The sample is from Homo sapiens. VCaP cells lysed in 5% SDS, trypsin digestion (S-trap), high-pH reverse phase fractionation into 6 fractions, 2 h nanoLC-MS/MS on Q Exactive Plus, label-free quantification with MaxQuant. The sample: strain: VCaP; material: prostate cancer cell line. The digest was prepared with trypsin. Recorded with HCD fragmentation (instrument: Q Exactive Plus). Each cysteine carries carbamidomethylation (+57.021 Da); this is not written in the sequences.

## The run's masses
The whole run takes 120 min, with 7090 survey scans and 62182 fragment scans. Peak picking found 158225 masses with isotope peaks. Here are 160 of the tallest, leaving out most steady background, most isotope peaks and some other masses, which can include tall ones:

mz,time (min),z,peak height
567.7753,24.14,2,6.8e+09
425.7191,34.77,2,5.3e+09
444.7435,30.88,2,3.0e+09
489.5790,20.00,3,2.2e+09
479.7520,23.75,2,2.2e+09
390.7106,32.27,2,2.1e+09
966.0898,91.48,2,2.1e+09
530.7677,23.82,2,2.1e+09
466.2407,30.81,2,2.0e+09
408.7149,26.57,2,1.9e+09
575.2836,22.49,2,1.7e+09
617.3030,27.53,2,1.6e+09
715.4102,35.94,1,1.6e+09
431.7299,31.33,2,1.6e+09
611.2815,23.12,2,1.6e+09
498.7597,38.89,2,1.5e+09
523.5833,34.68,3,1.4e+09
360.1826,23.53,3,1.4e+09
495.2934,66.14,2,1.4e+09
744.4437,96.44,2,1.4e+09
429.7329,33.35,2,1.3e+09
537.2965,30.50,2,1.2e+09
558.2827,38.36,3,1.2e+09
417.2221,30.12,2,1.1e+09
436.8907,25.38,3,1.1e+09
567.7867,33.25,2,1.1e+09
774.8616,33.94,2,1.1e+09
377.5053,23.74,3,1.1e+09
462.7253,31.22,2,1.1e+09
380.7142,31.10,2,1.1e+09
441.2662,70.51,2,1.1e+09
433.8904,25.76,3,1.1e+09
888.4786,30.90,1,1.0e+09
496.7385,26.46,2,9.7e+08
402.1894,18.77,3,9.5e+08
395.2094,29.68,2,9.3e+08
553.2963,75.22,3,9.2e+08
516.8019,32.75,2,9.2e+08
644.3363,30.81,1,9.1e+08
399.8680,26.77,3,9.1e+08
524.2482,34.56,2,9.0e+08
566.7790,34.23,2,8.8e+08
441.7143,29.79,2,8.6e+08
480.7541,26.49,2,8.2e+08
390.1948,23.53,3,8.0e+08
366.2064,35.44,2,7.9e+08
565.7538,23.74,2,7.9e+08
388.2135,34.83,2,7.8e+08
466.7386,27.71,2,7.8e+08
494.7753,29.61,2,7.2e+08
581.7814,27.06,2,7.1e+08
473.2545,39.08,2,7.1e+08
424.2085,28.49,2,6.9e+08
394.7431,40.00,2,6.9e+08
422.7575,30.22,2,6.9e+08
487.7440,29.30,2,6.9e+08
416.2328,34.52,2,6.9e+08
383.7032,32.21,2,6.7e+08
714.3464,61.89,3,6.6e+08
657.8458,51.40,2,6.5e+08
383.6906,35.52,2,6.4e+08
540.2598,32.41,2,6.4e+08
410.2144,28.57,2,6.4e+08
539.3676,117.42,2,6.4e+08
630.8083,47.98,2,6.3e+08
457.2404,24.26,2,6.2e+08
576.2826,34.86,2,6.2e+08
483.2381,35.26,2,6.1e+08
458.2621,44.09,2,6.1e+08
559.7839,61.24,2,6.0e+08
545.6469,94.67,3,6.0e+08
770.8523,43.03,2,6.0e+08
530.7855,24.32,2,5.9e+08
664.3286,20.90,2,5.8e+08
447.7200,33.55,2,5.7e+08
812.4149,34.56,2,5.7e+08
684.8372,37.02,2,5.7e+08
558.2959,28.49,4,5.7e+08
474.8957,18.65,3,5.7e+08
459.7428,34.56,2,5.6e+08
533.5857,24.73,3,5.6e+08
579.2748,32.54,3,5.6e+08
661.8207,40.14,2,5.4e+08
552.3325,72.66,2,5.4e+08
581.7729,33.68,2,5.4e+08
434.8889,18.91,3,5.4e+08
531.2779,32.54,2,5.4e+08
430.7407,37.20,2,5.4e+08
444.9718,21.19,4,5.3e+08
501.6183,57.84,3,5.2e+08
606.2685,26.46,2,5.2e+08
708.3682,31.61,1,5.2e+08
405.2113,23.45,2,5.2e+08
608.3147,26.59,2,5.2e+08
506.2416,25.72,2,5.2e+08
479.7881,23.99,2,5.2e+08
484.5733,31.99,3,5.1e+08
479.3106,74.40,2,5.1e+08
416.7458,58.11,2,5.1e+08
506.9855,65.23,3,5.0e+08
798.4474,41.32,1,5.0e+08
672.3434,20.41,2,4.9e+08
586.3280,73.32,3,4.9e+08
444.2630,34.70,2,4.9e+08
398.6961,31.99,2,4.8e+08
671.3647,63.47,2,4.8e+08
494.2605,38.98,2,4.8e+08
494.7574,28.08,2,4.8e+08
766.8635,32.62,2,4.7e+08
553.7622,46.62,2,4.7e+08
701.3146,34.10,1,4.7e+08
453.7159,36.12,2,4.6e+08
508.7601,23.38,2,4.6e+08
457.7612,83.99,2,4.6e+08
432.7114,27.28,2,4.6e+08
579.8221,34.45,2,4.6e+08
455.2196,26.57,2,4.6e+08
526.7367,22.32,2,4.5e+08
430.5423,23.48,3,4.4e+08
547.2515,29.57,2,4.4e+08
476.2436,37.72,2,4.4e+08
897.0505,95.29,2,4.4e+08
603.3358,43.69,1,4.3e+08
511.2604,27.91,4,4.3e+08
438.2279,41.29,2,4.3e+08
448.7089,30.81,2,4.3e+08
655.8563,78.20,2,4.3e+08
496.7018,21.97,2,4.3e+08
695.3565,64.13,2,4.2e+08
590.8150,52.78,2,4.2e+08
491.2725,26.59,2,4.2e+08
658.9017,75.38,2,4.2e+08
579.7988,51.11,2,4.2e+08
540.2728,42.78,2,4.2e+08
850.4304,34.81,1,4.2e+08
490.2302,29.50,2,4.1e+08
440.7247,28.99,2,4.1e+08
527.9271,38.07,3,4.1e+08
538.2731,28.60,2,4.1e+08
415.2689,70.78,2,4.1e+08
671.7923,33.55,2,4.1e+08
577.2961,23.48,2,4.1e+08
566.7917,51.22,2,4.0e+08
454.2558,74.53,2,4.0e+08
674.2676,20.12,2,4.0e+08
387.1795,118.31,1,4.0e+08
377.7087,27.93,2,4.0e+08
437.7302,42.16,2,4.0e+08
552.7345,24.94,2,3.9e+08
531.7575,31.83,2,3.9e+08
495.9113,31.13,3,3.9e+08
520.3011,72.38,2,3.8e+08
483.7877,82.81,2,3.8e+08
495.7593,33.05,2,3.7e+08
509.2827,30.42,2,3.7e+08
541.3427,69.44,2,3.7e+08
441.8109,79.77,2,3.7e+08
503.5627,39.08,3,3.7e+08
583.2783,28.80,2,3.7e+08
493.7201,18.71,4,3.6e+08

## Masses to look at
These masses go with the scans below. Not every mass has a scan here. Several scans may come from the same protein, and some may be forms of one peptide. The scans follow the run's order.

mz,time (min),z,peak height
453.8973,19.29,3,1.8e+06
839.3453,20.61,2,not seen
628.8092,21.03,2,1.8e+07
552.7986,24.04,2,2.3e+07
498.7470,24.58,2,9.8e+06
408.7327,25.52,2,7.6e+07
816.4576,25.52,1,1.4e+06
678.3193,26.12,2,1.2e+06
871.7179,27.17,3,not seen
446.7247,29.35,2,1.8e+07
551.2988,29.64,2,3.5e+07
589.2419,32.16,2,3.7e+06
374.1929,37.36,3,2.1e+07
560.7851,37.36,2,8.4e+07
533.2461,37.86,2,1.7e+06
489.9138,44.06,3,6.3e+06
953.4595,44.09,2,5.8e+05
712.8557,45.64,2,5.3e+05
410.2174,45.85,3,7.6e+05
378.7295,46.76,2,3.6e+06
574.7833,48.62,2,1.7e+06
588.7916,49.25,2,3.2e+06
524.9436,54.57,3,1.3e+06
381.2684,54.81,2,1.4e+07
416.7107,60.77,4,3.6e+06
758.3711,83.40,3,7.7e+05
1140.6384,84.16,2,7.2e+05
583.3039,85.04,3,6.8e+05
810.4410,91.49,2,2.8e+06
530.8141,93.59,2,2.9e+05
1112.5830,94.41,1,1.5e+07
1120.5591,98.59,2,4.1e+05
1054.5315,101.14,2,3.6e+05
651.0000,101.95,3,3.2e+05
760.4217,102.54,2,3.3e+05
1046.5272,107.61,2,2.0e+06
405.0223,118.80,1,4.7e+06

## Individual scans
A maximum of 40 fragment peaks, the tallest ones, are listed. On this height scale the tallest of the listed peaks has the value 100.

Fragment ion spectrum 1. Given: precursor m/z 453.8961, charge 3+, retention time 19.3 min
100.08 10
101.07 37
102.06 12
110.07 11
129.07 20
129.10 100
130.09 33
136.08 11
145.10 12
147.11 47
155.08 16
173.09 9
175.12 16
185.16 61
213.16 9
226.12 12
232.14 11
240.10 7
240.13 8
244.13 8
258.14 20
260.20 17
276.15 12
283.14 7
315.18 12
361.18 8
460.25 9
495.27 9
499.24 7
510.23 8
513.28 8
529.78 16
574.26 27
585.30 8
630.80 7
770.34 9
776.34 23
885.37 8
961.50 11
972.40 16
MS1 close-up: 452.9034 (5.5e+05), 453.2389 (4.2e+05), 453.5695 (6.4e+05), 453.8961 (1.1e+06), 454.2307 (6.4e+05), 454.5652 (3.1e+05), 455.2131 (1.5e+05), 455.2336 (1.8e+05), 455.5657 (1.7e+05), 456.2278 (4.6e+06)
Annotated peaks: 147.11 (y1 +K), 276.15 (y2 +E), 776.34 (y6), 510.23 (y8(2+) +N[+0.9840]K), 574.26 (y10(2+) +GA), 630.80 (y11(2+) +I), 213.16 (b2 +VI), 129.10 (y1-H2O), 130.09 (y1-NH3), 258.14 (y2-H2O), 185.16 (a2), 101.07 (imm. Q), 102.06 (imm. E)
Peptide call: VIGAN[+0.9840]KNQEEEK (prob. 0.95)
From: Thyroid hormone receptor-associated protein 3 (THRAP3, Q9Y2W1)

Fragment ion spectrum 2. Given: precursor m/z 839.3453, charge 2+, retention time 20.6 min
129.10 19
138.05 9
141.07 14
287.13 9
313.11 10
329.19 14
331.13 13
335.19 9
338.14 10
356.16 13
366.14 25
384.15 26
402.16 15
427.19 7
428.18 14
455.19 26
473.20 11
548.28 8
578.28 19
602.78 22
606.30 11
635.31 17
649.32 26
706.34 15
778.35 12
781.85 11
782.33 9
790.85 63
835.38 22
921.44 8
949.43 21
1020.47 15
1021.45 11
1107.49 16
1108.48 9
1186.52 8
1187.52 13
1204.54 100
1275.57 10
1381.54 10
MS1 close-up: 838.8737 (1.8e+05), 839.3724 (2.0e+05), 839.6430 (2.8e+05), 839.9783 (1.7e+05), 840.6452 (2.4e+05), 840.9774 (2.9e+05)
Annotated peaks: no assignments
Peptide call: none found
Several fragments fit a peptide of similar m/z: AGGTDAPSANGEAGGESTK (2+), giving 287.13 (b4), 335.19 (y3), 402.16 (b5), 473.20 (b6), 578.28 (y6), 649.32 (y7), 778.35 (y8), 835.38 (y9), 949.43 (y10), 1107.49 (y12), 1204.54 (y13)

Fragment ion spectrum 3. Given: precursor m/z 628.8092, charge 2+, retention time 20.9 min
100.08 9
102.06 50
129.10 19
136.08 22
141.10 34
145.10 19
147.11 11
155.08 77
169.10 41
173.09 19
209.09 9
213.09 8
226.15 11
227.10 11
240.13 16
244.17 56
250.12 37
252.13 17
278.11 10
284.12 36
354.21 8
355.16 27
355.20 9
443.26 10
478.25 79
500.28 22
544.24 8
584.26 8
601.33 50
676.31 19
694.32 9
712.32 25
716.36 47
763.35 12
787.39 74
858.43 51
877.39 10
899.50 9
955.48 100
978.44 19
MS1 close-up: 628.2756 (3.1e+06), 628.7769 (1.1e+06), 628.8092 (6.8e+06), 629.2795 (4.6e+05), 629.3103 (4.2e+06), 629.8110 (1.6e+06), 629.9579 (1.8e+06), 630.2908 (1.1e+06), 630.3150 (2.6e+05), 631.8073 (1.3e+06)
Annotated peaks: 147.11 (y1 +K), 244.17 (y2 +P), 443.26 (y4 +AQ), 500.28 (y5 +G), 601.33 (y6 +T), 716.36 (y7 +D), 787.39 (y8 +A), 858.43 (y9 +A), 955.48 (y10 +P), 478.25 (y10(2+)), 173.09 (b2 +AT), 129.10 (y1-H2O), 226.15 (y2-H2O), 354.21 (y3-H2O), 355.20 (y3-NH3), 155.08 (b2-H2O), 284.12 (b3-H2O), 145.10 (a2), 141.10 (internal PA-CO), 169.10 (internal PA), 209.09 (internal EP-H2O), 227.10 (internal EP), 240.13 (internal PAA), 355.16 (internal PAAD), 102.06 (imm. E)
Peptide call: ATEPAADTGAQPK (prob. 0.99)
From: Zinc finger CCCH domain-containing protein 4 (ZC3H4, Q9UPT8)

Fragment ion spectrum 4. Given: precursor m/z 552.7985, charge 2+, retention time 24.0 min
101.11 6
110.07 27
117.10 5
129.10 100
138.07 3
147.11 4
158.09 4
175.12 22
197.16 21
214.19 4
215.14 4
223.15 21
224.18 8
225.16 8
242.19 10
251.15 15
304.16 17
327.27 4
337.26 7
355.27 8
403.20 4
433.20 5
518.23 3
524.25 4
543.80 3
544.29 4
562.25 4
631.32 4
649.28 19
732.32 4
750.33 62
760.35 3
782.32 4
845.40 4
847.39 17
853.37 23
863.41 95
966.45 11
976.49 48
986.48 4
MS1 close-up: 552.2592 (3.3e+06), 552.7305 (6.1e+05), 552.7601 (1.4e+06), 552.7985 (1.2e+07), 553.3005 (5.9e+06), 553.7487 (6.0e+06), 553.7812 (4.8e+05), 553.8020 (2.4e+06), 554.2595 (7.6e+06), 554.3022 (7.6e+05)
Annotated peaks: 175.12 (y1 +R), 304.16 (y2 +E), 433.20 (y3 +E), 562.25 (y4 +E), 649.28 (y5 +S), 750.33 (y6 +T), 863.41 (y7 +I), 976.49 (y8 +L), 242.19 (b2 +KL), 355.27 (b3 +I), 158.09 (y1-NH3), 732.32 (y6-H2O), 845.40 (y7-H2O), 224.18 (b2-H2O), 225.16 (b2-NH3), 337.26 (b3-H2O), 101.11 (a1), 214.19 (a2), 327.27 (a3), 544.29 (parent-NH3(2+)), 215.14 (internal IT)
Peptide call: KLITSEEER (prob. 0.99)
From: TP53-binding protein 1 (TP53BP1, Q12888)
Likely also present: VCSELDNNR (2+), giving 403.20 (y3), 518.23 (y4), 631.32 (y5), 760.35 (y6), 847.39 (y7)

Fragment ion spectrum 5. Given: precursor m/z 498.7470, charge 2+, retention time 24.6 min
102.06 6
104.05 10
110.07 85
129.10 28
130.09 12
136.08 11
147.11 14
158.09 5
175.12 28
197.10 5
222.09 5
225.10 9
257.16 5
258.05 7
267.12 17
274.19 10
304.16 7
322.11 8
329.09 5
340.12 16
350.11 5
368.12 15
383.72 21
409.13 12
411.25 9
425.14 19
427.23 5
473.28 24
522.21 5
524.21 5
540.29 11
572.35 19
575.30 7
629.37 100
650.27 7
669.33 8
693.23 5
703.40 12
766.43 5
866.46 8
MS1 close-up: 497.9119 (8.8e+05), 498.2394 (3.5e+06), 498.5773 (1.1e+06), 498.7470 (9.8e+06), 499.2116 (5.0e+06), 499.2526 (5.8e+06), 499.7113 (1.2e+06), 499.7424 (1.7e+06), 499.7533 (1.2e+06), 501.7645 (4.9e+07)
Annotated peaks: 175.12 (y1 +R), 274.19 (y2 +V), 473.28 (y4 +AQ), 572.35 (y5 +V), 629.37 (y6 +G), 766.43 (y7 +H), 383.72 (y7(2+)), 427.23 (y8(2+) +S), 368.12 (b3 +[+27.9949]-DSH), 425.14 (b4 +G), 524.21 (b5 +V), 158.09 (y1-NH3), 257.16 (y2-NH3), 350.11 (b3-H2O), 340.12 (a3), 197.10 (internal SH-CO), 225.10 (internal SH), 110.07 (imm. H)
Peptide call: [+27.9949]-DSHGVAQVR (prob. 0.90)
From: Small ribosomal subunit protein uS15 (RPS13, P62277)

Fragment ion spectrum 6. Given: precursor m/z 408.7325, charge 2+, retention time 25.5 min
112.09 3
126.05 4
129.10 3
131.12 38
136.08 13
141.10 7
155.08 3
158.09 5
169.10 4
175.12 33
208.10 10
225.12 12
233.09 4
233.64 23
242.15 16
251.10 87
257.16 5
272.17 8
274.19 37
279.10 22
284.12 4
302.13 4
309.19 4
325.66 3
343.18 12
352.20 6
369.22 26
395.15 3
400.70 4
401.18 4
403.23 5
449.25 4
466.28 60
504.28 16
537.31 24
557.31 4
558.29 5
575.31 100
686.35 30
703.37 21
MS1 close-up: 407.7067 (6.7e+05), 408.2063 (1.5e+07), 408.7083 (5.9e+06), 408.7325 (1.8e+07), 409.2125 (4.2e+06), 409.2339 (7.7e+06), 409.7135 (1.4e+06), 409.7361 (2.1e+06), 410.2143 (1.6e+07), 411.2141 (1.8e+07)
Annotated peaks: 175.12 (y1 +R), 274.19 (y2 +V), 403.23 (y3 +E), 504.28 (y4 +T), 575.31 (y5 +A), 703.37 (y6 +Q), 242.15 (b2 +LQ), 158.09 (y1-NH3), 257.16 (y2-NH3), 557.31 (y5-H2O), 558.29 (y5-NH3), 686.35 (y6-NH3), 343.18 (y6-H2O(2+)), 225.12 (b2-NH3), 284.12 (internal ATE-H2O), 302.13 (internal ATE), 112.09 (imm. R-NH3)
Peptide call: LQATEVR (prob. 0.99)
From: Multifunctional methyltransferase subunit TRM112-like protein (TRMT112, Q9UI30)

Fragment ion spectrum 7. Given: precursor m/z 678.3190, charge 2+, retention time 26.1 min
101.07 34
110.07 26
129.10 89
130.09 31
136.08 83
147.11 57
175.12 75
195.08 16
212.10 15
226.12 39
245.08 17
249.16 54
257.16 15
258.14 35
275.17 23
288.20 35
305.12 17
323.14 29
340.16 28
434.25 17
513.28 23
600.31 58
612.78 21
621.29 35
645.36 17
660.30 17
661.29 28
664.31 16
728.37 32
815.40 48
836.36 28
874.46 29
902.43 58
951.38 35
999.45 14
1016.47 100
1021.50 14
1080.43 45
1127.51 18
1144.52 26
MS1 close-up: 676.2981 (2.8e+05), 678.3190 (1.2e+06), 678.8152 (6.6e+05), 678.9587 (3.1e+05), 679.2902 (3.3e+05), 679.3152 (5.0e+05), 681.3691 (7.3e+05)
Annotated peaks: 175.12 (y1 +R), 288.20 (y2 +L), 513.28 (y5 +AD[-18.0106]G), 600.31 (y6 +S), 728.37 (y7 +Q), 815.40 (y8 +S), 902.43 (y9 +S), 1016.47 (y10 +N), 1144.52 (y11 +Q), 621.29 (y12(2+) +P), 212.10 (b2 +NP), 340.16 (b3 +Q), 999.45 (y10-NH3), 1127.51 (y11-NH3), 612.78 (y12-NH3(2+)), 195.08 (b2-NH3), 323.14 (b3-NH3), 226.12 (internal PQ), 101.07 (imm. Q)
Peptide call: NPQNSSQSAD[-18.0106]GLR (prob. 0.80)
From: Splicing factor U2AF 35 kDa subunit (U2AF1, Q01081), if the peptide is right

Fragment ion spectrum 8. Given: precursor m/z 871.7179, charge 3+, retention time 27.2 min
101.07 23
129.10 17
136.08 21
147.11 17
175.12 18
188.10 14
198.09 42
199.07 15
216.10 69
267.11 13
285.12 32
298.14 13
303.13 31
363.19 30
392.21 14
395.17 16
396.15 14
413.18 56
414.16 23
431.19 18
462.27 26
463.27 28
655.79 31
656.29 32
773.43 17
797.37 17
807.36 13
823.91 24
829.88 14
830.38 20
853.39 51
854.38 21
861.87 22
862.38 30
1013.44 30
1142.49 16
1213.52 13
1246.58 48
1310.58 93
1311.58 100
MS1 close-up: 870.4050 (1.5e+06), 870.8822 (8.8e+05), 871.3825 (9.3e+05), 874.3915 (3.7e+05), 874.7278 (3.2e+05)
Annotated peaks: 147.11 (y1 +K), 392.21 (y4 +GTS), 129.10 (y1-H2O), 101.07 (imm. Q), 136.08 (imm. Y)
Peptide call: YTDGDQNHQSGSEKEDTIVDGTSK selected as M+2 (prob. 0.40); or YTDGDQN[+0.9840]HQSGSEKEDTIVDGTSK selected as M+1 (prob. 0.15)
Either deamidation, or the instrument picked a heavier isotope.
From: Pseudouridylate synthase PUS7L (PUS7L, Q9H0K6), if the peptide is right

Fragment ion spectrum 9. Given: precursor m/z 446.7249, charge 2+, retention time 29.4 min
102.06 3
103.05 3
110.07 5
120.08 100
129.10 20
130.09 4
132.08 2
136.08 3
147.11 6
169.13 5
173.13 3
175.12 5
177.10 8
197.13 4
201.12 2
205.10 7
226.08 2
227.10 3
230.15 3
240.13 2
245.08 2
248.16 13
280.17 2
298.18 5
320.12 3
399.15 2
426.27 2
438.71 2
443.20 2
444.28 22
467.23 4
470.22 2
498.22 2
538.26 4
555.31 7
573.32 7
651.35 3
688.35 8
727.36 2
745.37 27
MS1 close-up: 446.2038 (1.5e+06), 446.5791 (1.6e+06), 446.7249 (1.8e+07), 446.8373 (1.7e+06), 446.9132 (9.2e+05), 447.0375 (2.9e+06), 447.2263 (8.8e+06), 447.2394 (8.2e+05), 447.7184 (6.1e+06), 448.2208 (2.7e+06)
Annotated peaks: 147.11 (y1 +K), 248.16 (y2 +T), 444.28 (y4 +PV), 573.32 (y5 +E), 688.35 (y6 +D), 745.37 (y7 +G), 205.10 (b2 +FG), 320.12 (b3 +D), 129.10 (y1-H2O), 130.09 (y1-NH3), 230.15 (y2-H2O), 426.27 (y4-H2O), 555.31 (y5-H2O), 727.36 (y7-H2O), 177.10 (a2), 169.13 (internal PV-CO), 173.13 (internal VT-CO), 197.13 (internal PV), 201.12 (internal VT), 227.10 (internal EP), 245.08 (internal DE), 280.17 (internal PVT-H2O), 298.18 (internal PVT), 399.15 (internal GDEP), 102.06 (imm. E), 120.08 (imm. F)
Peptide call: FGDEPVTK (prob. 0.99)
From: Acetyl-coenzyme A synthetase, cytoplasmic (ACSS2, Q9NR19)

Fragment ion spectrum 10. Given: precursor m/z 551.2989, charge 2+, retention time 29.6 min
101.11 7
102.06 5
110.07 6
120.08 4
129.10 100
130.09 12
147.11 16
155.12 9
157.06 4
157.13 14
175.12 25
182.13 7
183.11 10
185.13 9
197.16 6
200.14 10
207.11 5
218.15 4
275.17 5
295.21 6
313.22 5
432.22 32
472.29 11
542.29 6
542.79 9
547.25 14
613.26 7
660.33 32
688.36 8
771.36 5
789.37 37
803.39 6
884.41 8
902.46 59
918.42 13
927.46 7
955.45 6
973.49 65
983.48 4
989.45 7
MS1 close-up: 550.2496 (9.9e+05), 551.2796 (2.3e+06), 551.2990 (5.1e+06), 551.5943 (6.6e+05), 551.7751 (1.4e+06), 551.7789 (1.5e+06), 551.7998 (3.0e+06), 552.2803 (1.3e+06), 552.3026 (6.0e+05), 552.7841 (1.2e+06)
Annotated peaks: 175.12 (y1 +R), 432.22 (y3 +QE), 547.25 (y4 +D), 660.33 (y5 +L), 789.37 (y6 +E), 902.46 (y7 +L), 973.49 (y8 +A), 200.14 (b2 +KA), 313.22 (b3 +L), 771.36 (y6-H2O), 182.13 (b2-H2O), 183.11 (b2-NH3), 295.21 (b3-H2O), 101.11 (a1), 542.79 (parent-NH3(2+)), 102.06 (imm. E)
Peptide call: KALELDQER (prob. 0.99)
From: Radixin (RDX, P35241)
Likely also present: LADDSEPTVR (2+), giving 185.13 (b2), 472.29 (y4), 688.36 (y6), 803.39 (y7), 918.42 (y8), 989.45 (y9)

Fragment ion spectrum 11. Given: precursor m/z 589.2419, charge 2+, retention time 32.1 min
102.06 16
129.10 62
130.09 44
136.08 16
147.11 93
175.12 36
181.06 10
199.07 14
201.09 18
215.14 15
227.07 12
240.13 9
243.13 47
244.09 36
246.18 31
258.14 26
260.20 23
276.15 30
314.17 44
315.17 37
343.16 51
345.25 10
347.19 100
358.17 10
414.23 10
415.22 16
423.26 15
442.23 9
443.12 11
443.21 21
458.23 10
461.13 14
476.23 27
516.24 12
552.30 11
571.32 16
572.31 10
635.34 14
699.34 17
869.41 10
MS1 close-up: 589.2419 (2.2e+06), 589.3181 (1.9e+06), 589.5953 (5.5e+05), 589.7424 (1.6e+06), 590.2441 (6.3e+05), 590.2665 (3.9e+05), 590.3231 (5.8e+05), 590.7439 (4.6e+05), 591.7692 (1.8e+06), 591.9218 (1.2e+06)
Annotated peaks: 147.11 (y1 +K), 260.20 (y2 +L), 423.26 (y3 +Y), 552.30 (y4 +E), 699.34 (y5 +M[+15.9949]), 129.10 (y1-H2O), 130.09 (y1-NH3), 635.34 (y5-CH4SO), 869.41 (y7-CH4SO), 227.07 (b2-H2O), 461.13 (b4-H2O), 102.06 (a1), 136.08 (imm. Y)
Peptide call: EDSM[+15.9949]M[+15.9949]EYLK (prob. 0.99)
From: Radixin (RDX, P35241)

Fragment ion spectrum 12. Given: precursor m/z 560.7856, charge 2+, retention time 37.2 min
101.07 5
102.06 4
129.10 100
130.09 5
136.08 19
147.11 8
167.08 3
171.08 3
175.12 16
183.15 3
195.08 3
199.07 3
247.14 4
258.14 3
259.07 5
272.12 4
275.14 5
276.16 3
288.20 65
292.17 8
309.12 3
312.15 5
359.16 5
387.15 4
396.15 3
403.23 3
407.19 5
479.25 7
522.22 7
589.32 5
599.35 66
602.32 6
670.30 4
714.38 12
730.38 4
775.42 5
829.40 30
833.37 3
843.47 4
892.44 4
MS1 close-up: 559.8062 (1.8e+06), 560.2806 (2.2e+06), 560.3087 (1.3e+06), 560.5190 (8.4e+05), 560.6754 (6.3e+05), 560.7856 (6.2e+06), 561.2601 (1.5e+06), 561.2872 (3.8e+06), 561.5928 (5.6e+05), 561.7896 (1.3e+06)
Annotated peaks: 175.12 (y1 +R), 288.20 (y2 +L), 403.23 (y3 +D), 599.35 (y5 +PV), 714.38 (y6 +D), 829.40 (y7 +D), 479.25 (y8(2+) +K), 292.17 (b2 +YK), 407.19 (b3 +D), 522.22 (b4 +D), 833.37 (b7 +PVD), 275.14 (b2-NH3), 312.15 (internal DPV), 359.16 (internal KDD), 136.08 (imm. Y)
Peptide call: YKDDPVDLR (prob. 0.99)
From: Thyroid hormone receptor-associated protein 3 (THRAP3, Q9Y2W1)

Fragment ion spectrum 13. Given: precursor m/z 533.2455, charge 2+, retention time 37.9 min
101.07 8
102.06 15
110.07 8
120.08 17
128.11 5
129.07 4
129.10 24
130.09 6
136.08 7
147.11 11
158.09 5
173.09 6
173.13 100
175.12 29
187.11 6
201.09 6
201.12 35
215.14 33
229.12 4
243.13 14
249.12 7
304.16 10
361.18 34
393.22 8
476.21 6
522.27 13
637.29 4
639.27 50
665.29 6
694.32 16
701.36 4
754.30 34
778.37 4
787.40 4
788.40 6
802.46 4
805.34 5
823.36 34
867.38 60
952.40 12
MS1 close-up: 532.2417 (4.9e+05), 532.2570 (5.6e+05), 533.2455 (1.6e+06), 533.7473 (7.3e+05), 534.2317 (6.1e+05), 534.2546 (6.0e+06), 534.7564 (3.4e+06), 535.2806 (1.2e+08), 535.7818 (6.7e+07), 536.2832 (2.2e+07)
Annotated peaks: 175.12 (y1 +R), 393.22 (y3 +AF), 522.27 (y4 +E), 637.29 (y5 +D), 694.32 (y6 +G), 823.36 (y7 +E), 952.40 (y8 +E), 243.13 (b2 +LE), 158.09 (y1-NH3), 805.34 (y7-H2O), 215.14 (a2), 102.06 (imm. E), 120.08 (imm. F)
Peptide call: LEEGDEAFR (prob. 0.99)
From: LON peptidase N-terminal domain and RING finger protein 2 (LONRF2, Q1L5Z9)

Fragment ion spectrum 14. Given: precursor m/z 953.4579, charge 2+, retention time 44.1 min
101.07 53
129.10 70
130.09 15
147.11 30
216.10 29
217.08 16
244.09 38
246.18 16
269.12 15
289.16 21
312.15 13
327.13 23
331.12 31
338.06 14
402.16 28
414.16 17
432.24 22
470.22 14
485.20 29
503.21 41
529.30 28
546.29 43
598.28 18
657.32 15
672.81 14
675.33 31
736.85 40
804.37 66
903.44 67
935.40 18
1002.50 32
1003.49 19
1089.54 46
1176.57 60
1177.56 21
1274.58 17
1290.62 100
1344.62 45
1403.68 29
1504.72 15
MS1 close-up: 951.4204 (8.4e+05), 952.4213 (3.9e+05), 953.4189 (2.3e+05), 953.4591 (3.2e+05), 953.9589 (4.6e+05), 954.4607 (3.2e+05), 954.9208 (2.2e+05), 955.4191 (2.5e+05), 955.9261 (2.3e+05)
Annotated peaks: 147.11 (y1 +K), 246.18 (y2 +V), 432.24 (y4 +GE), 546.29 (y5 +N), 675.33 (y6 +E), 804.37 (y7 +E), 903.44 (y8 +V), 1002.50 (y9 +V), 1089.54 (y10 +S), 1176.57 (y11 +S), 1290.62 (y12 +N), 402.16 (b4), 503.21 (b5 +T), 129.10 (y1-H2O), 130.09 (y1-NH3), 657.32 (y6-H2O), 269.12 (b3-H2O), 485.20 (b5-H2O), 598.28 (b6-H2O), 216.10 (internal SQ), 217.08 (internal DT), 244.09 (internal QD), 331.12 (internal SQD), 101.07 (imm. Q)
Peptide call: ASQDTINSSVVEENGEVK (prob. 0.99)
From: PR domain zinc finger protein 2 (PRDM2, Q13029)

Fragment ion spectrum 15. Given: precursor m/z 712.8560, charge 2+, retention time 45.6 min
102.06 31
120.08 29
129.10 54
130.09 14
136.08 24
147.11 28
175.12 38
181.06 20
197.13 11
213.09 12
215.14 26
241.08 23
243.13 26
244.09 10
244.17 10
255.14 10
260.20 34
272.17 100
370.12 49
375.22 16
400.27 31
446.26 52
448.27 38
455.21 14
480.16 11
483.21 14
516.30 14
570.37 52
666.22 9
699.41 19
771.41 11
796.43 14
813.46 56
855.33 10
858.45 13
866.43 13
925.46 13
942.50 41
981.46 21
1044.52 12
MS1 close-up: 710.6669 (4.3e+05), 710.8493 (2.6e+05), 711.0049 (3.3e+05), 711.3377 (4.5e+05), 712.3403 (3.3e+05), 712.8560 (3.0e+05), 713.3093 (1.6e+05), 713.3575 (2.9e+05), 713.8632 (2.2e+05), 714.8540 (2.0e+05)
Annotated peaks: 175.12 (y1 +R), 272.17 (y2 +P), 400.27 (y3 +K), 570.37 (y5 +GL), 699.41 (y6 +E), 813.46 (y7 +N), 942.50 (y8 +E), 241.08 (b2 +[-17.0265]-QE), 370.12 (b3 +E), 483.21 (b4 +L), 855.33 (b7 +ENE), 255.14 (y2-NH3), 796.43 (y7-NH3), 213.09 (a2), 455.21 (a4), 215.14 (internal EL-CO), 243.13 (internal EL), 244.09 (internal EN), 102.06 (imm. E)
Peptide call: [-17.0265]-QEELENEGLKPR (prob. 0.99)
From: PR domain zinc finger protein 2 (PRDM2, Q13029)

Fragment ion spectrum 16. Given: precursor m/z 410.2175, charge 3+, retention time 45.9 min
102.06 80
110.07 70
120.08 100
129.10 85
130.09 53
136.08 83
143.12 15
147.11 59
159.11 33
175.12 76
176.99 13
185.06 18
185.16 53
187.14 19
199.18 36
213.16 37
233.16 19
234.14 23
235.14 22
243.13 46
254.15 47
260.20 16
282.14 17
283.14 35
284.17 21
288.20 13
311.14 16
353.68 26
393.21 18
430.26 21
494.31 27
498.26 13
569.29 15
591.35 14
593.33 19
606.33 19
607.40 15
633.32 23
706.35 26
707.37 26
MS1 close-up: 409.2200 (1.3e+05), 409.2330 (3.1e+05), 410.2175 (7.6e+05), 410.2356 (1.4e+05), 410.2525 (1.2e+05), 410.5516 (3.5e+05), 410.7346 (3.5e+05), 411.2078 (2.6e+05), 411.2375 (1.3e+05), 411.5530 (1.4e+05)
Annotated peaks: 147.11 (y1 +K), 234.14 (y2 +S), 498.26 (y4 +YT), 569.29 (y5 +A), 706.35 (y6 +H), 353.68 (y6(2+)), 129.10 (y1-H2O), 130.09 (y1-NH3), 233.16 (a2), 110.07 (imm. H), 120.08 (imm. F), 136.08 (imm. Y)
Peptide call: IFYVHAYTSK (prob. 0.99)
From: Pseudouridylate synthase PUS7L (PUS7L, Q9H0K6)

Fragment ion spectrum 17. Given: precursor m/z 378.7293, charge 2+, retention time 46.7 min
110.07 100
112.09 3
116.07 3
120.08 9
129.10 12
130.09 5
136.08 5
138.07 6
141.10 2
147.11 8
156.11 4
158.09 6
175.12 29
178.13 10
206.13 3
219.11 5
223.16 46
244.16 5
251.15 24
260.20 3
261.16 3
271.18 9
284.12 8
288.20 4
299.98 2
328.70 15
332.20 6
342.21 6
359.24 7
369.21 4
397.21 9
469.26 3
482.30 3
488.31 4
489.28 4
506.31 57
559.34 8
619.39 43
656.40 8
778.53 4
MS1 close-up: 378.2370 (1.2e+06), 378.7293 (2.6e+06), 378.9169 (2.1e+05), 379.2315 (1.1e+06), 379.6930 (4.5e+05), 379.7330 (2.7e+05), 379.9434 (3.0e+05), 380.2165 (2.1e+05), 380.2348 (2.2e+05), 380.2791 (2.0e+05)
Annotated peaks: no assignments
Peptide call: unknown

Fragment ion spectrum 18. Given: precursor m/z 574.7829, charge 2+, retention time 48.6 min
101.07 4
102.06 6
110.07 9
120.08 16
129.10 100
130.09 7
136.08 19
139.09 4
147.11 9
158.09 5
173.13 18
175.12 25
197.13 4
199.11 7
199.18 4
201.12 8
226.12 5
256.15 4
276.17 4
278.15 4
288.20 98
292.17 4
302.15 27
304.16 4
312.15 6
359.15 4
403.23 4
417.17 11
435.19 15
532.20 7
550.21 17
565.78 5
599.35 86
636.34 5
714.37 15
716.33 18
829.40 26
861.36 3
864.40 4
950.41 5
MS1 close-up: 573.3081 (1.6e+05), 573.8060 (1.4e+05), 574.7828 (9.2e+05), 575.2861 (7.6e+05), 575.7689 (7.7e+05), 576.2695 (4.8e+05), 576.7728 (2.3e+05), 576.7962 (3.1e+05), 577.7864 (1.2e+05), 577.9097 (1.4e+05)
Against scan 12, the neutral mass is about 27.99 Da heavier. Recurring here: scan 12's y1, y2, y3, y5, y6 and y7. Moved by the same mass: scan 12's b3 to 435.19, b4 to 550.21, b7 to 861.36.
Annotated peaks: 175.12 (y1 +R), 288.20 (y2 +L), 403.23 (y3 +D), 599.35 (y5 +PV), 714.37 (y6 +D), 829.40 (y7 +D), 435.19 (b3 +[+27.9949]-YKD), 550.21 (b4 +D), 861.36 (b7 +PVD), 158.09 (y1-NH3), 302.15 (b2-H2O), 417.17 (b3-H2O), 532.20 (b4-H2O), 292.17 (a2), 565.78 (parent-H2O(2+)), 197.13 (internal PV), 312.15 (internal DPV), 359.15 (internal KDD), 136.08 (imm. Y)
Peptide call: [+27.9949]-YKDDPVDLR (prob. 0.90)
From: Thyroid hormone receptor-associated protein 3 (THRAP3, Q9Y2W1)

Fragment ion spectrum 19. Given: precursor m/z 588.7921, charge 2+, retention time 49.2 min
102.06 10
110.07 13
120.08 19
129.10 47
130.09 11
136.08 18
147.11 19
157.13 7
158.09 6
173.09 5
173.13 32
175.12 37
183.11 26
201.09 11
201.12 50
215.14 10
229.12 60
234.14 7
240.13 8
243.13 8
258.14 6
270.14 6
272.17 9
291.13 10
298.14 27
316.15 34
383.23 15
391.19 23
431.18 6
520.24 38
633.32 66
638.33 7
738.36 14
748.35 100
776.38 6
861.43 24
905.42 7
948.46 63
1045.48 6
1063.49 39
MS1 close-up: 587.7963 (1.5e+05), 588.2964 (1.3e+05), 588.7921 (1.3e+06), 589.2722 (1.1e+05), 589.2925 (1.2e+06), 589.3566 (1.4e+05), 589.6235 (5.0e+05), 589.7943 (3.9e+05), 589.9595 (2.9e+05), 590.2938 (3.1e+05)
Annotated peaks: 175.12 (y1 +R), 391.19 (y3 +SE), 520.24 (y4 +E), 633.32 (y5 +I), 748.35 (y6 +D), 861.43 (y7 +L), 948.46 (y8 +S), 1063.49 (y9 +D), 229.12 (b2 +LD), 316.15 (b3 +S), 158.09 (y1-NH3), 1045.48 (y9-H2O), 298.14 (b3-H2O), 201.12 (a2), 215.14 (internal IE-CO), 243.13 (internal IE), 431.18 (internal DSLD), 102.06 (imm. E)
Peptide call: LDSLDIESER (prob. 0.99)
From: Kelch repeat and BTB domain-containing protein 7 (KBTBD7, Q8WVZ9)

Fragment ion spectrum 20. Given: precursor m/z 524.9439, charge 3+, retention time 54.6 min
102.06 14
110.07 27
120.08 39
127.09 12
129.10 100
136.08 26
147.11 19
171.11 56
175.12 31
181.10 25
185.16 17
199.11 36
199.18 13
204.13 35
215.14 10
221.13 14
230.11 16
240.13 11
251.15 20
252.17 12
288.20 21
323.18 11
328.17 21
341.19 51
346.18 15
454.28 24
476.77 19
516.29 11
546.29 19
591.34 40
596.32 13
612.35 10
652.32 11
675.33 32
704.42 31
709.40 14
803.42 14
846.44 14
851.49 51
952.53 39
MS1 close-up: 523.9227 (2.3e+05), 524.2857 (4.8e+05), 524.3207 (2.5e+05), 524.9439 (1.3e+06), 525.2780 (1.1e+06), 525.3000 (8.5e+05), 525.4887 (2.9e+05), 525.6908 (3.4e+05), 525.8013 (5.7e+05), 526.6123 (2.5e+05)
Annotated peaks: no assignments
Peptide call: unidentified

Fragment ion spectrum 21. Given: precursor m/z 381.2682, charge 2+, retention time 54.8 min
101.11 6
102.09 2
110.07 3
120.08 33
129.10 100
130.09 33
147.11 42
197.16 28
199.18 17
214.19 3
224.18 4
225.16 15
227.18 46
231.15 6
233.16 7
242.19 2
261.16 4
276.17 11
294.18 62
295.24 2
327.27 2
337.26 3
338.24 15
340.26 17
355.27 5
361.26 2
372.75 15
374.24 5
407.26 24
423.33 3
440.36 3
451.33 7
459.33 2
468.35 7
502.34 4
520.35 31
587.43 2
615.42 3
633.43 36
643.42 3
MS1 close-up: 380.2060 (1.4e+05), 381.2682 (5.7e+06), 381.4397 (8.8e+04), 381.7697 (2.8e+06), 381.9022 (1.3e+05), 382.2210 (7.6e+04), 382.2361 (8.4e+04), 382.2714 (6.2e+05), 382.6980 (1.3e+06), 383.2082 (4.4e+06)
Annotated peaks: no assignments
Peptide call: no reliable match

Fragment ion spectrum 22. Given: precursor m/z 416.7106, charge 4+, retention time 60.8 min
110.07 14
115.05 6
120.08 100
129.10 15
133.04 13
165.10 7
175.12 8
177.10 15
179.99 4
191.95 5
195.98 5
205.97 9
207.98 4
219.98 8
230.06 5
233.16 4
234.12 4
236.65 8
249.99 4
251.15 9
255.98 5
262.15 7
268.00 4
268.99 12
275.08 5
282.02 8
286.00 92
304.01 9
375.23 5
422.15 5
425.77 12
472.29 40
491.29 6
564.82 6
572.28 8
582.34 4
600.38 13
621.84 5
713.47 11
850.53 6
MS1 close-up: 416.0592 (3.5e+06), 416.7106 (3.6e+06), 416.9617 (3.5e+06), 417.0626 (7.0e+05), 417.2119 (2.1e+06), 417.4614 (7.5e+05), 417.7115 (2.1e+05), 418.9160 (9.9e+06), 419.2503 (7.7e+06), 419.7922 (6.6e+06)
Annotated peaks: 175.12 (y1 +R), 262.15 (y2 +S), 375.23 (y3 +I), 472.29 (y4 +P), 236.65 (y4(2+)), 600.38 (y5 +K), 713.47 (y6 +L), 850.53 (y7 +H), 425.77 (y7(2+)), 491.29 (y8(2+) +M), 564.82 (y9(2+) +F), 621.84 (y10(2+) +N), 115.05 (b2 +GG), 422.15 (b4 +FC), 234.12 (a3), 251.15 (internal HL), 275.08 (internal CN), 110.07 (imm. H), 120.08 (imm. F), 133.04 (imm. C(cam))
Peptide call: GGFCNFMHLKPISR (prob. 0.99)
From: Splicing factor U2AF 35 kDa subunit (U2AF1, Q01081)

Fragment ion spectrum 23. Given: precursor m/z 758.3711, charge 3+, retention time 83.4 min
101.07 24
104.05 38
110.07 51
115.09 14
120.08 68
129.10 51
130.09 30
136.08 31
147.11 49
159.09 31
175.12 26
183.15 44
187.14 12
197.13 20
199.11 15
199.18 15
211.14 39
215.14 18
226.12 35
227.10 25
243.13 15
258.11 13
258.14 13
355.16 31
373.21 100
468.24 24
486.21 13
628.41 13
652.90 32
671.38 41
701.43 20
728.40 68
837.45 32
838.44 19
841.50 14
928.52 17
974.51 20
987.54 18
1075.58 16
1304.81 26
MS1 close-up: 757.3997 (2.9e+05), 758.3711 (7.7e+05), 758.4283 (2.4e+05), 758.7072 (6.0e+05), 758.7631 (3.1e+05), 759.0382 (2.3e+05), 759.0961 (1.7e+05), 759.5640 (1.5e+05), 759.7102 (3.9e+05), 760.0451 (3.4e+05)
Annotated peaks: 147.11 (y1 +K), 373.21 (y3 +PE), 837.45 (y7), 974.51 (y8 +H), 486.21 (b4), 129.10 (y1-H2O), 130.09 (y1-NH3), 258.14 (y2-H2O), 355.16 (internal PQE), 468.24 (internal PQEL), 101.07 (imm. Q), 104.05 (imm. M), 110.07 (imm. H), 120.08 (imm. F), 159.09 (imm. W)
Peptide call: MPQELIEASNWHGFFLPEK (prob. 0.90)
From: Elongator complex protein 4 (ELP4, Q96EB1)

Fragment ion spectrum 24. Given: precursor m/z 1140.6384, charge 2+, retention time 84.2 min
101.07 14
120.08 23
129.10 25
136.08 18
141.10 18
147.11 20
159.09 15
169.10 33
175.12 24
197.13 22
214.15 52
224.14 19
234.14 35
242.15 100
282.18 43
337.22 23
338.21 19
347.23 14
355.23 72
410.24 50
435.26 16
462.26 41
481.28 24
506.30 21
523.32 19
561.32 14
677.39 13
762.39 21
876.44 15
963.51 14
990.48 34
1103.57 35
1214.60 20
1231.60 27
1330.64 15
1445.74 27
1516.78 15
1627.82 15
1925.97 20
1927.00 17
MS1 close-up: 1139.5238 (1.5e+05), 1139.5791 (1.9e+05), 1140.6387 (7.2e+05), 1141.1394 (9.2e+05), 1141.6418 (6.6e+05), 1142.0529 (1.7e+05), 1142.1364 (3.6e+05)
Annotated peaks: 147.11 (y1 +K), 234.14 (y2 +S), 347.23 (y3 +I), 462.26 (y4 +D), 561.32 (y5 +V), 762.39 (y7 +SN), 876.44 (y8 +N), 990.48 (y9 +N), 1103.57 (y10 +L), 1445.74 (y13 +TLQ), 1516.78 (y14 +A), 963.51 (y18(2+)), 242.15 (b2 +QL), 355.23 (b3 +L), 523.32 (b5 +PA), 129.10 (y1-H2O), 1214.60 (y11-NH3), 1627.82 (y15-NH3), 224.14 (b2-H2O), 337.22 (b3-H2O), 338.21 (b3-NH3), 435.26 (b4-NH3), 506.30 (b5-NH3), 101.07 (a1), 214.15 (a2), 141.10 (internal PA-CO), 169.10 (internal PA), 282.18 (internal LPA), 410.24 (internal PALQ), 481.28 (internal PALQA)
Peptide call: QLLPALQATLQLNNSNVDISK (prob. 0.99)
From: WW domain-containing adapter protein with coiled-coil (WAC, Q9BTA9)

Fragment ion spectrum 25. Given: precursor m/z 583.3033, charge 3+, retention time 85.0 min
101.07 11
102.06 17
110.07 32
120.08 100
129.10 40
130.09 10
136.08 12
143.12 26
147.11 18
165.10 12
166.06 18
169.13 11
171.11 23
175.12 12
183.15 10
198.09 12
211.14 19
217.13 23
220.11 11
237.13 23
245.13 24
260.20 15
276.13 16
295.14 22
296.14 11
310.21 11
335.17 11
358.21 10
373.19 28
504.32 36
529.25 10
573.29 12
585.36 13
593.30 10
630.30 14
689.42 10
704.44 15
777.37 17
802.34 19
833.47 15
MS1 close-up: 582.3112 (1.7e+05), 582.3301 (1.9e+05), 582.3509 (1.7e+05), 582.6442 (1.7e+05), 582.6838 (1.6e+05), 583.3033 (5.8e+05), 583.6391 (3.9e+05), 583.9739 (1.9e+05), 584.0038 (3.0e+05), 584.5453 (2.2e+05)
Annotated peaks: 147.11 (y1 +K), 260.20 (y2 +L), 504.32 (y4 +PF), 704.44 (y6 +SL), 833.47 (y7 +E), 276.13 (b2 +KM[+15.9949]), 220.11 (b3(2+) +Y), 802.34 (b6 +ESF), 129.10 (y1-H2O), 130.09 (y1-NH3), 358.21 (internal LPF), 102.06 (imm. E), 120.08 (imm. F), 136.08 (imm. Y)
Peptide call: KM[+15.9949]YESFIESLPFLK (prob. 0.99)
From: cAMP-dependent protein kinase type II-beta regulatory subunit (PRKAR2B, P31323)

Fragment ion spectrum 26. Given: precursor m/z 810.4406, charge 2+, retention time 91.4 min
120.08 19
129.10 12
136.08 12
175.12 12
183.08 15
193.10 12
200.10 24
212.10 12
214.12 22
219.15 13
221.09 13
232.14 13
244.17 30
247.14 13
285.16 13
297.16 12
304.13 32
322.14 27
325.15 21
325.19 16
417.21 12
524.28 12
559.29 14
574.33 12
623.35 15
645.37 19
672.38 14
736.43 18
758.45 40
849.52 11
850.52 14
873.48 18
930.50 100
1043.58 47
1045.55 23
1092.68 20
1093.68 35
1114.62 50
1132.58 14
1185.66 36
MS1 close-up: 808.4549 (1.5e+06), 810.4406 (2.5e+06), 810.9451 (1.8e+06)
Annotated peaks: 175.12 (y1 +R), 232.14 (y2 +G), 574.33 (y5 +QTL), 645.37 (y6 +A), 758.45 (y7 +L), 873.48 (y8 +D), 930.50 (y9 +G), 1043.58 (y10 +L), 1114.62 (y11 +A), 1185.66 (y12 +A), 221.09 (b2 +GY), 322.14 (b3 +T), 304.13 (b3-H2O), 417.21 (b4-H2O), 559.29 (b6-H2O), 193.10 (a2), 200.10 (internal AQ), 136.08 (imm. Y)
Peptide call: GYTLAALGDLAQTLGR (prob. 0.99)
From: Zinc finger HIT domain-containing protein 2 (ZNHIT2, Q9UHR6)

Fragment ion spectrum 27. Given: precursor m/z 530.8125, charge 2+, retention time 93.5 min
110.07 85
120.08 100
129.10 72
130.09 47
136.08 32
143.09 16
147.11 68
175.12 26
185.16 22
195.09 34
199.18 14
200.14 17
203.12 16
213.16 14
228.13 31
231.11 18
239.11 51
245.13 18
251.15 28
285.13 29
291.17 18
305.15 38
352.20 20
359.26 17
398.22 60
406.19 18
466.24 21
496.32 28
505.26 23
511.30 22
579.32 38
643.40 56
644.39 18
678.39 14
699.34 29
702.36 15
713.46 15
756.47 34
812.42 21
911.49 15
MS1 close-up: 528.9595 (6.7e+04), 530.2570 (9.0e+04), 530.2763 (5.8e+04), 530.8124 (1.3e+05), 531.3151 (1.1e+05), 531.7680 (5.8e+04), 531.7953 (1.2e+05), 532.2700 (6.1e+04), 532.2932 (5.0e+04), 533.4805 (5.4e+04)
Annotated peaks: 147.11 (y1 +K), 359.26 (y3 +LV), 496.32 (y4 +H), 643.40 (y5 +F), 756.47 (y6 +L), 305.15 (b2 +[+27.9949]-YL), 702.36 (b5 +LFH), 129.10 (y1-H2O), 130.09 (y1-NH3), 185.16 (internal LV-CO), 213.16 (internal LV), 251.15 (internal HL), 285.13 (internal FH), 398.22 (internal LFH), 511.30 (internal LLFH), 110.07 (imm. H), 120.08 (imm. F), 136.08 (imm. Y)
Peptide call: [+27.9949]-YLLFHLVK (prob. 0.85)
From: NADH dehydrogenase [ubiquinone] 1 alpha subcomplex subunit 9, mitochondrial (NDUFA9, Q16795)

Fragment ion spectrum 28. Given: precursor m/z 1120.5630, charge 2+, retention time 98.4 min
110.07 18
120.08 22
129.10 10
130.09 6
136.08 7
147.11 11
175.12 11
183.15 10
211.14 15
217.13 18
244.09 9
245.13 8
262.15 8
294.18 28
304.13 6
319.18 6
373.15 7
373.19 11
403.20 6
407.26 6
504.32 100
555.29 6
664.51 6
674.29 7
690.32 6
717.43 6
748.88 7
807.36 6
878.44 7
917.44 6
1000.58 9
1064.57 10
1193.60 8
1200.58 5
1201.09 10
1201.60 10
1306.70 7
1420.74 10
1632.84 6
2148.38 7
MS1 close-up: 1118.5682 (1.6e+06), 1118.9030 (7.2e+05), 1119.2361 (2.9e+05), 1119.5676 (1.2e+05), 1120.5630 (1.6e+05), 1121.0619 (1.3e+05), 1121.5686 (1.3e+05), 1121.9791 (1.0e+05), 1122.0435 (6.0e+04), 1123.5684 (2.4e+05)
Annotated peaks: 147.11 (y1 +K), 294.18 (y2 +F), 407.26 (y3 +L), 504.32 (y4 +P), 717.43 (y6 +NV), 1064.57 (y9 +SLM[+15.9949]), 1193.60 (y10 +E), 1306.70 (y11 +L), 1420.74 (y12 +N), 244.09 (b2 +EN), 129.10 (y1-H2O), 130.09 (y1-NH3), 1000.58 (y9-CH4SO), 373.15 (b3-H2O), 674.29 (b6-H2O), 183.15 (internal PL-CO), 211.14 (internal PL), 120.08 (imm. F)
Peptide call: ENFGPFQNLESLM[+15.9949]NVPLFK (prob. 0.99)
From: Transcription elongation factor, mitochondrial (TEFM, Q96QE5)

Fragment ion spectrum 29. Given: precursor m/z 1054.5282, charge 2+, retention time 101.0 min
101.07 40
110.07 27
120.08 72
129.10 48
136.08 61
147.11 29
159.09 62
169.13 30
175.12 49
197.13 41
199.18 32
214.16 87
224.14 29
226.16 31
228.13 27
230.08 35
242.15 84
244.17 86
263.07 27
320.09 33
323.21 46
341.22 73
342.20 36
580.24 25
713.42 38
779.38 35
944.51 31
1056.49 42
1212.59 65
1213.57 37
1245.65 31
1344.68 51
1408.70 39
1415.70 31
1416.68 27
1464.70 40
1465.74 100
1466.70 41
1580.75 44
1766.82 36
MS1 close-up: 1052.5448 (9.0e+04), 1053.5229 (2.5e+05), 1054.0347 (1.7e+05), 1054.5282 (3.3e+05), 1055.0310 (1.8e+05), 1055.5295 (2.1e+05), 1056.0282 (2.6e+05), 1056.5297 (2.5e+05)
Annotated peaks: 147.11 (y1 +K), 244.17 (y2 +P), 713.42 (y6), 1344.68 (y12), 1415.70 (y13 +A), 1766.82 (y16 +M[+15.9949]GF), 342.20 (b3 +ILD), 129.10 (y1-H2O), 226.16 (y2-H2O), 199.18 (a2), 320.09 (internal DM[+15.9949]G), 120.08 (imm. F)
Peptide call: ILDM[+15.9949]GFADTMNAVIENLPK (prob. 0.70); or ILDMGFADTM[+15.9949]NAVIENLPK (prob. 0.20)
The peaks do not settle the modification site.
From: Probable ATP-dependent RNA helicase DDX10 (DDX10, Q13206)

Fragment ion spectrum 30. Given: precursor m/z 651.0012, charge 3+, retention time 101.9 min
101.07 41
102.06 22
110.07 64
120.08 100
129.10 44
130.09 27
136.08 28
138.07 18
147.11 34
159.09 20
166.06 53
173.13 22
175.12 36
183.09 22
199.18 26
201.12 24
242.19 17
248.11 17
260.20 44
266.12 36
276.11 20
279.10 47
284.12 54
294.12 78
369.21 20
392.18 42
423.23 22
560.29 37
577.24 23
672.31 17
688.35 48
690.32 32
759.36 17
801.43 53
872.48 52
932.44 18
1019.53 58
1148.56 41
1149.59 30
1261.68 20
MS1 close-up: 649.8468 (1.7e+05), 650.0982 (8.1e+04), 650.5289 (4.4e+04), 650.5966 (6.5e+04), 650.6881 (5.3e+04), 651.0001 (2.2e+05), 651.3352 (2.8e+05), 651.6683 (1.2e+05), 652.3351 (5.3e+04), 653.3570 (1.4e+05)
Annotated peaks: 175.12 (y1 +R), 423.23 (y3 +FT), 560.29 (y4 +H), 688.35 (y5 +Q), 801.43 (y6 +L), 872.48 (y7 +A), 1019.53 (y8 +F), 1261.68 (y10 +LE), 166.06 (b1 +[+27.9949]-H), 294.12 (b2 +Q), 577.24 (b5 +PAD), 690.32 (b6 +L), 932.44 (b8 +LE), 276.11 (b2-H2O), 672.31 (b6-H2O), 138.07 (a1), 266.12 (a2), 284.12 (internal PAD), 101.07 (imm. Q), 102.06 (imm. E), 110.07 (imm. H), 120.08 (imm. F)
Peptide call: [+27.9949]-HQPADLLEFALQHFTR (prob. 0.85)
From: cAMP-dependent protein kinase type II-beta regulatory subunit (PRKAR2B, P31323)

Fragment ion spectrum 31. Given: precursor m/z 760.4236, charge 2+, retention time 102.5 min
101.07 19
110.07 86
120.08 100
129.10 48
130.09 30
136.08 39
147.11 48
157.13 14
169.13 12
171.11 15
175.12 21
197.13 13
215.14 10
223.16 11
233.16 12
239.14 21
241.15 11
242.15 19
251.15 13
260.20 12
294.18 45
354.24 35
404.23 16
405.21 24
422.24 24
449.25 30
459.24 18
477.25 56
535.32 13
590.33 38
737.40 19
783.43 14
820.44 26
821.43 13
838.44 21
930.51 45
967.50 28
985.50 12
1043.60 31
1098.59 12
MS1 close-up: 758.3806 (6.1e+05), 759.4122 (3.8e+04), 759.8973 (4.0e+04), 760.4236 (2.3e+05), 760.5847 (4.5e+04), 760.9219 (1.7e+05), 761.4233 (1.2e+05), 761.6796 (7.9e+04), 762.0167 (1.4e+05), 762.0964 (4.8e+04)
Annotated peaks: 147.11 (y1 +K), 294.18 (y2 +F), 422.24 (y3 +Q), 535.32 (y4 +I), 783.43 (y6 +TF), 930.51 (y7 +F), 1043.60 (y8 +L), 239.14 (b2 +[+27.9949]-IP), 477.25 (b4 +TH), 590.33 (b5 +L), 737.40 (b6 +F), 838.44 (b7 +T), 985.50 (b8 +F), 1098.59 (b9 +I), 129.10 (y1-H2O), 130.09 (y1-NH3), 404.23 (y3-H2O), 405.21 (y3-NH3), 459.24 (b4-H2O), 820.44 (b7-H2O), 967.50 (b8-H2O), 449.25 (a4), 223.16 (internal HL-CO), 242.15 (internal IQ), 251.15 (internal HL), 101.07 (imm. Q), 110.07 (imm. H), 120.08 (imm. F)
Peptide call: [+27.9949]-IPTHLFTFIQFK (prob. 0.85)
From: RNA-binding protein RO60 (RO60, P10155)

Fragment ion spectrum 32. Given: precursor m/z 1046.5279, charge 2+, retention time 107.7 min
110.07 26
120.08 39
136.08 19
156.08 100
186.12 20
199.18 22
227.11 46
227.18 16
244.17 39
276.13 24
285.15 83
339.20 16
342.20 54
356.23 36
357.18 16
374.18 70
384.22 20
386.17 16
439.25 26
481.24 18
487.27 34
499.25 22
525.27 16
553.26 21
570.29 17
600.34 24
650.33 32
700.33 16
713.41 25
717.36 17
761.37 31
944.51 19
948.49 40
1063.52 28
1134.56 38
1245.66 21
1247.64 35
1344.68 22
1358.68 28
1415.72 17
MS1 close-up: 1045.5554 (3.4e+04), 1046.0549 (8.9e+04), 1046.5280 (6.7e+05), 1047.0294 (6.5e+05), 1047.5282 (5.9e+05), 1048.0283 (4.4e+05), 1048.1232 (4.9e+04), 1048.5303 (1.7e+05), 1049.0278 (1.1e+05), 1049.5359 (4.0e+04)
Annotated peaks: 244.17 (y2 +PK), 600.34 (y5 +ENL), 713.41 (y6 +I), 1344.68 (y12), 1415.72 (y13 +A), 227.18 (b2 +IL), 342.20 (b3 +D), 199.18 (a2), 276.13 (internal GFA), 285.15 (internal NAV), 357.18 (internal IEN), 120.08 (imm. F)
Peptide call: ILDMGFADTMNAVIENLPK (prob. 0.90)
From: Probable ATP-dependent RNA helicase DDX10 (DDX10, Q13206)

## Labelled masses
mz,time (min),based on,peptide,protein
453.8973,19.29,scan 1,VIGAN[+0.9840]KNQEEEK,THRAP3
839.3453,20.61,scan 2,unlabelled,-
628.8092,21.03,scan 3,ATEPAADTGAQPK,ZC3H4
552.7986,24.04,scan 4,KLITSEEER,TP53BP1
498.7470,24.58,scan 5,[+27.9949]-DSHGVAQVR,RPS13
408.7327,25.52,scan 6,LQATEVR,TRMT112
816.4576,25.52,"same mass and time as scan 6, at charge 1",LQATEVR,TRMT112
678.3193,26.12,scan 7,NPQNSSQSAD[-18.0106]GLR (uncertain),"U2AF1, if the peptide is right"
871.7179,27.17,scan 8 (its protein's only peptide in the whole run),YTDGDQNHQSGSEKEDTIVDGTSK selected as M+2 (only a guess),"PUS7L, if the peptide is right (rests on one peptide)"
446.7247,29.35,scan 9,FGDEPVTK,ACSS2
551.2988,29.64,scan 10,KALELDQER,RDX
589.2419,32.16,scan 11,EDSM[+15.9949]M[+15.9949]EYLK,RDX
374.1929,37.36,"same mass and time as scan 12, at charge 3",YKDDPVDLR,THRAP3
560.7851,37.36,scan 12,YKDDPVDLR,THRAP3
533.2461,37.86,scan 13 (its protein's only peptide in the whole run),LEEGDEAFR,LONRF2 (rests on one peptide)
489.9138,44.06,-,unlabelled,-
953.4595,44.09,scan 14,ASQDTINSSVVEENGEVK,PRDM2
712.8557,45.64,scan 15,[-17.0265]-QEELENEGLKPR,PRDM2
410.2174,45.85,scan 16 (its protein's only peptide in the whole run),IFYVHAYTSK,PUS7L (rests on one peptide)
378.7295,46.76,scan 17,unlabelled,-
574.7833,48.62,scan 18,[+27.9949]-YKDDPVDLR,THRAP3
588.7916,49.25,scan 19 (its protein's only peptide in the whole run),LDSLDIESER,KBTBD7 (rests on one peptide)
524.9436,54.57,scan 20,unlabelled,-
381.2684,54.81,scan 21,unlabelled,-
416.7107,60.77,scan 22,GGFCNFMHLKPISR,U2AF1
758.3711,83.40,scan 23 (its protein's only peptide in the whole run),MPQELIEASNWHGFFLPEK,ELP4 (rests on one peptide)
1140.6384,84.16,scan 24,QLLPALQATLQLNNSNVDISK,WAC
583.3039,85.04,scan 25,KM[+15.9949]YESFIESLPFLK,PRKAR2B
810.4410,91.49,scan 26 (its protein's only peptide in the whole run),GYTLAALGDLAQTLGR,ZNHIT2 (rests on one peptide)
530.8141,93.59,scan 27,[+27.9949]-YLLFHLVK,NDUFA9
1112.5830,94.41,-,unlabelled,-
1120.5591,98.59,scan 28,ENFGPFQNLESLM[+15.9949]NVPLFK,TEFM
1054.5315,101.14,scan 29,ILDM[+15.9949]GFADTMNAVIENLPK (site uncertain),DDX10
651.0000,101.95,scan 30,[+27.9949]-HQPADLLEFALQHFTR,PRKAR2B
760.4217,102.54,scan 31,[+27.9949]-IPTHLFTFIQFK,RO60
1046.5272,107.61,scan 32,ILDMGFADTMNAVIENLPK,DDX10
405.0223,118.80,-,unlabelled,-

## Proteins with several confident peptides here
- Scans 1, 12 and 18: 2 peptides of Thyroid hormone receptor-associated protein 3 (THRAP3, Q9Y2W1). These scans cover residues 456-467 and 710-718 of its 955 residues.
- Scans 10 and 11: 2 peptides of Radixin (RDX, P35241). These scans cover residues 185-193 and 371-379 of its 583 residues.
- Scans 14 and 15: 2 peptides of PR domain zinc finger protein 2 (PRDM2, Q13029). These scans cover residues 463-480 and 1102-1113 of its 1718 residues.
- Scans 25 and 30: 2 peptides of cAMP-dependent protein kinase type II-beta regulatory subunit (PRKAR2B, P31323). These scans cover residues 23-38 and 265-278 of its 418 residues.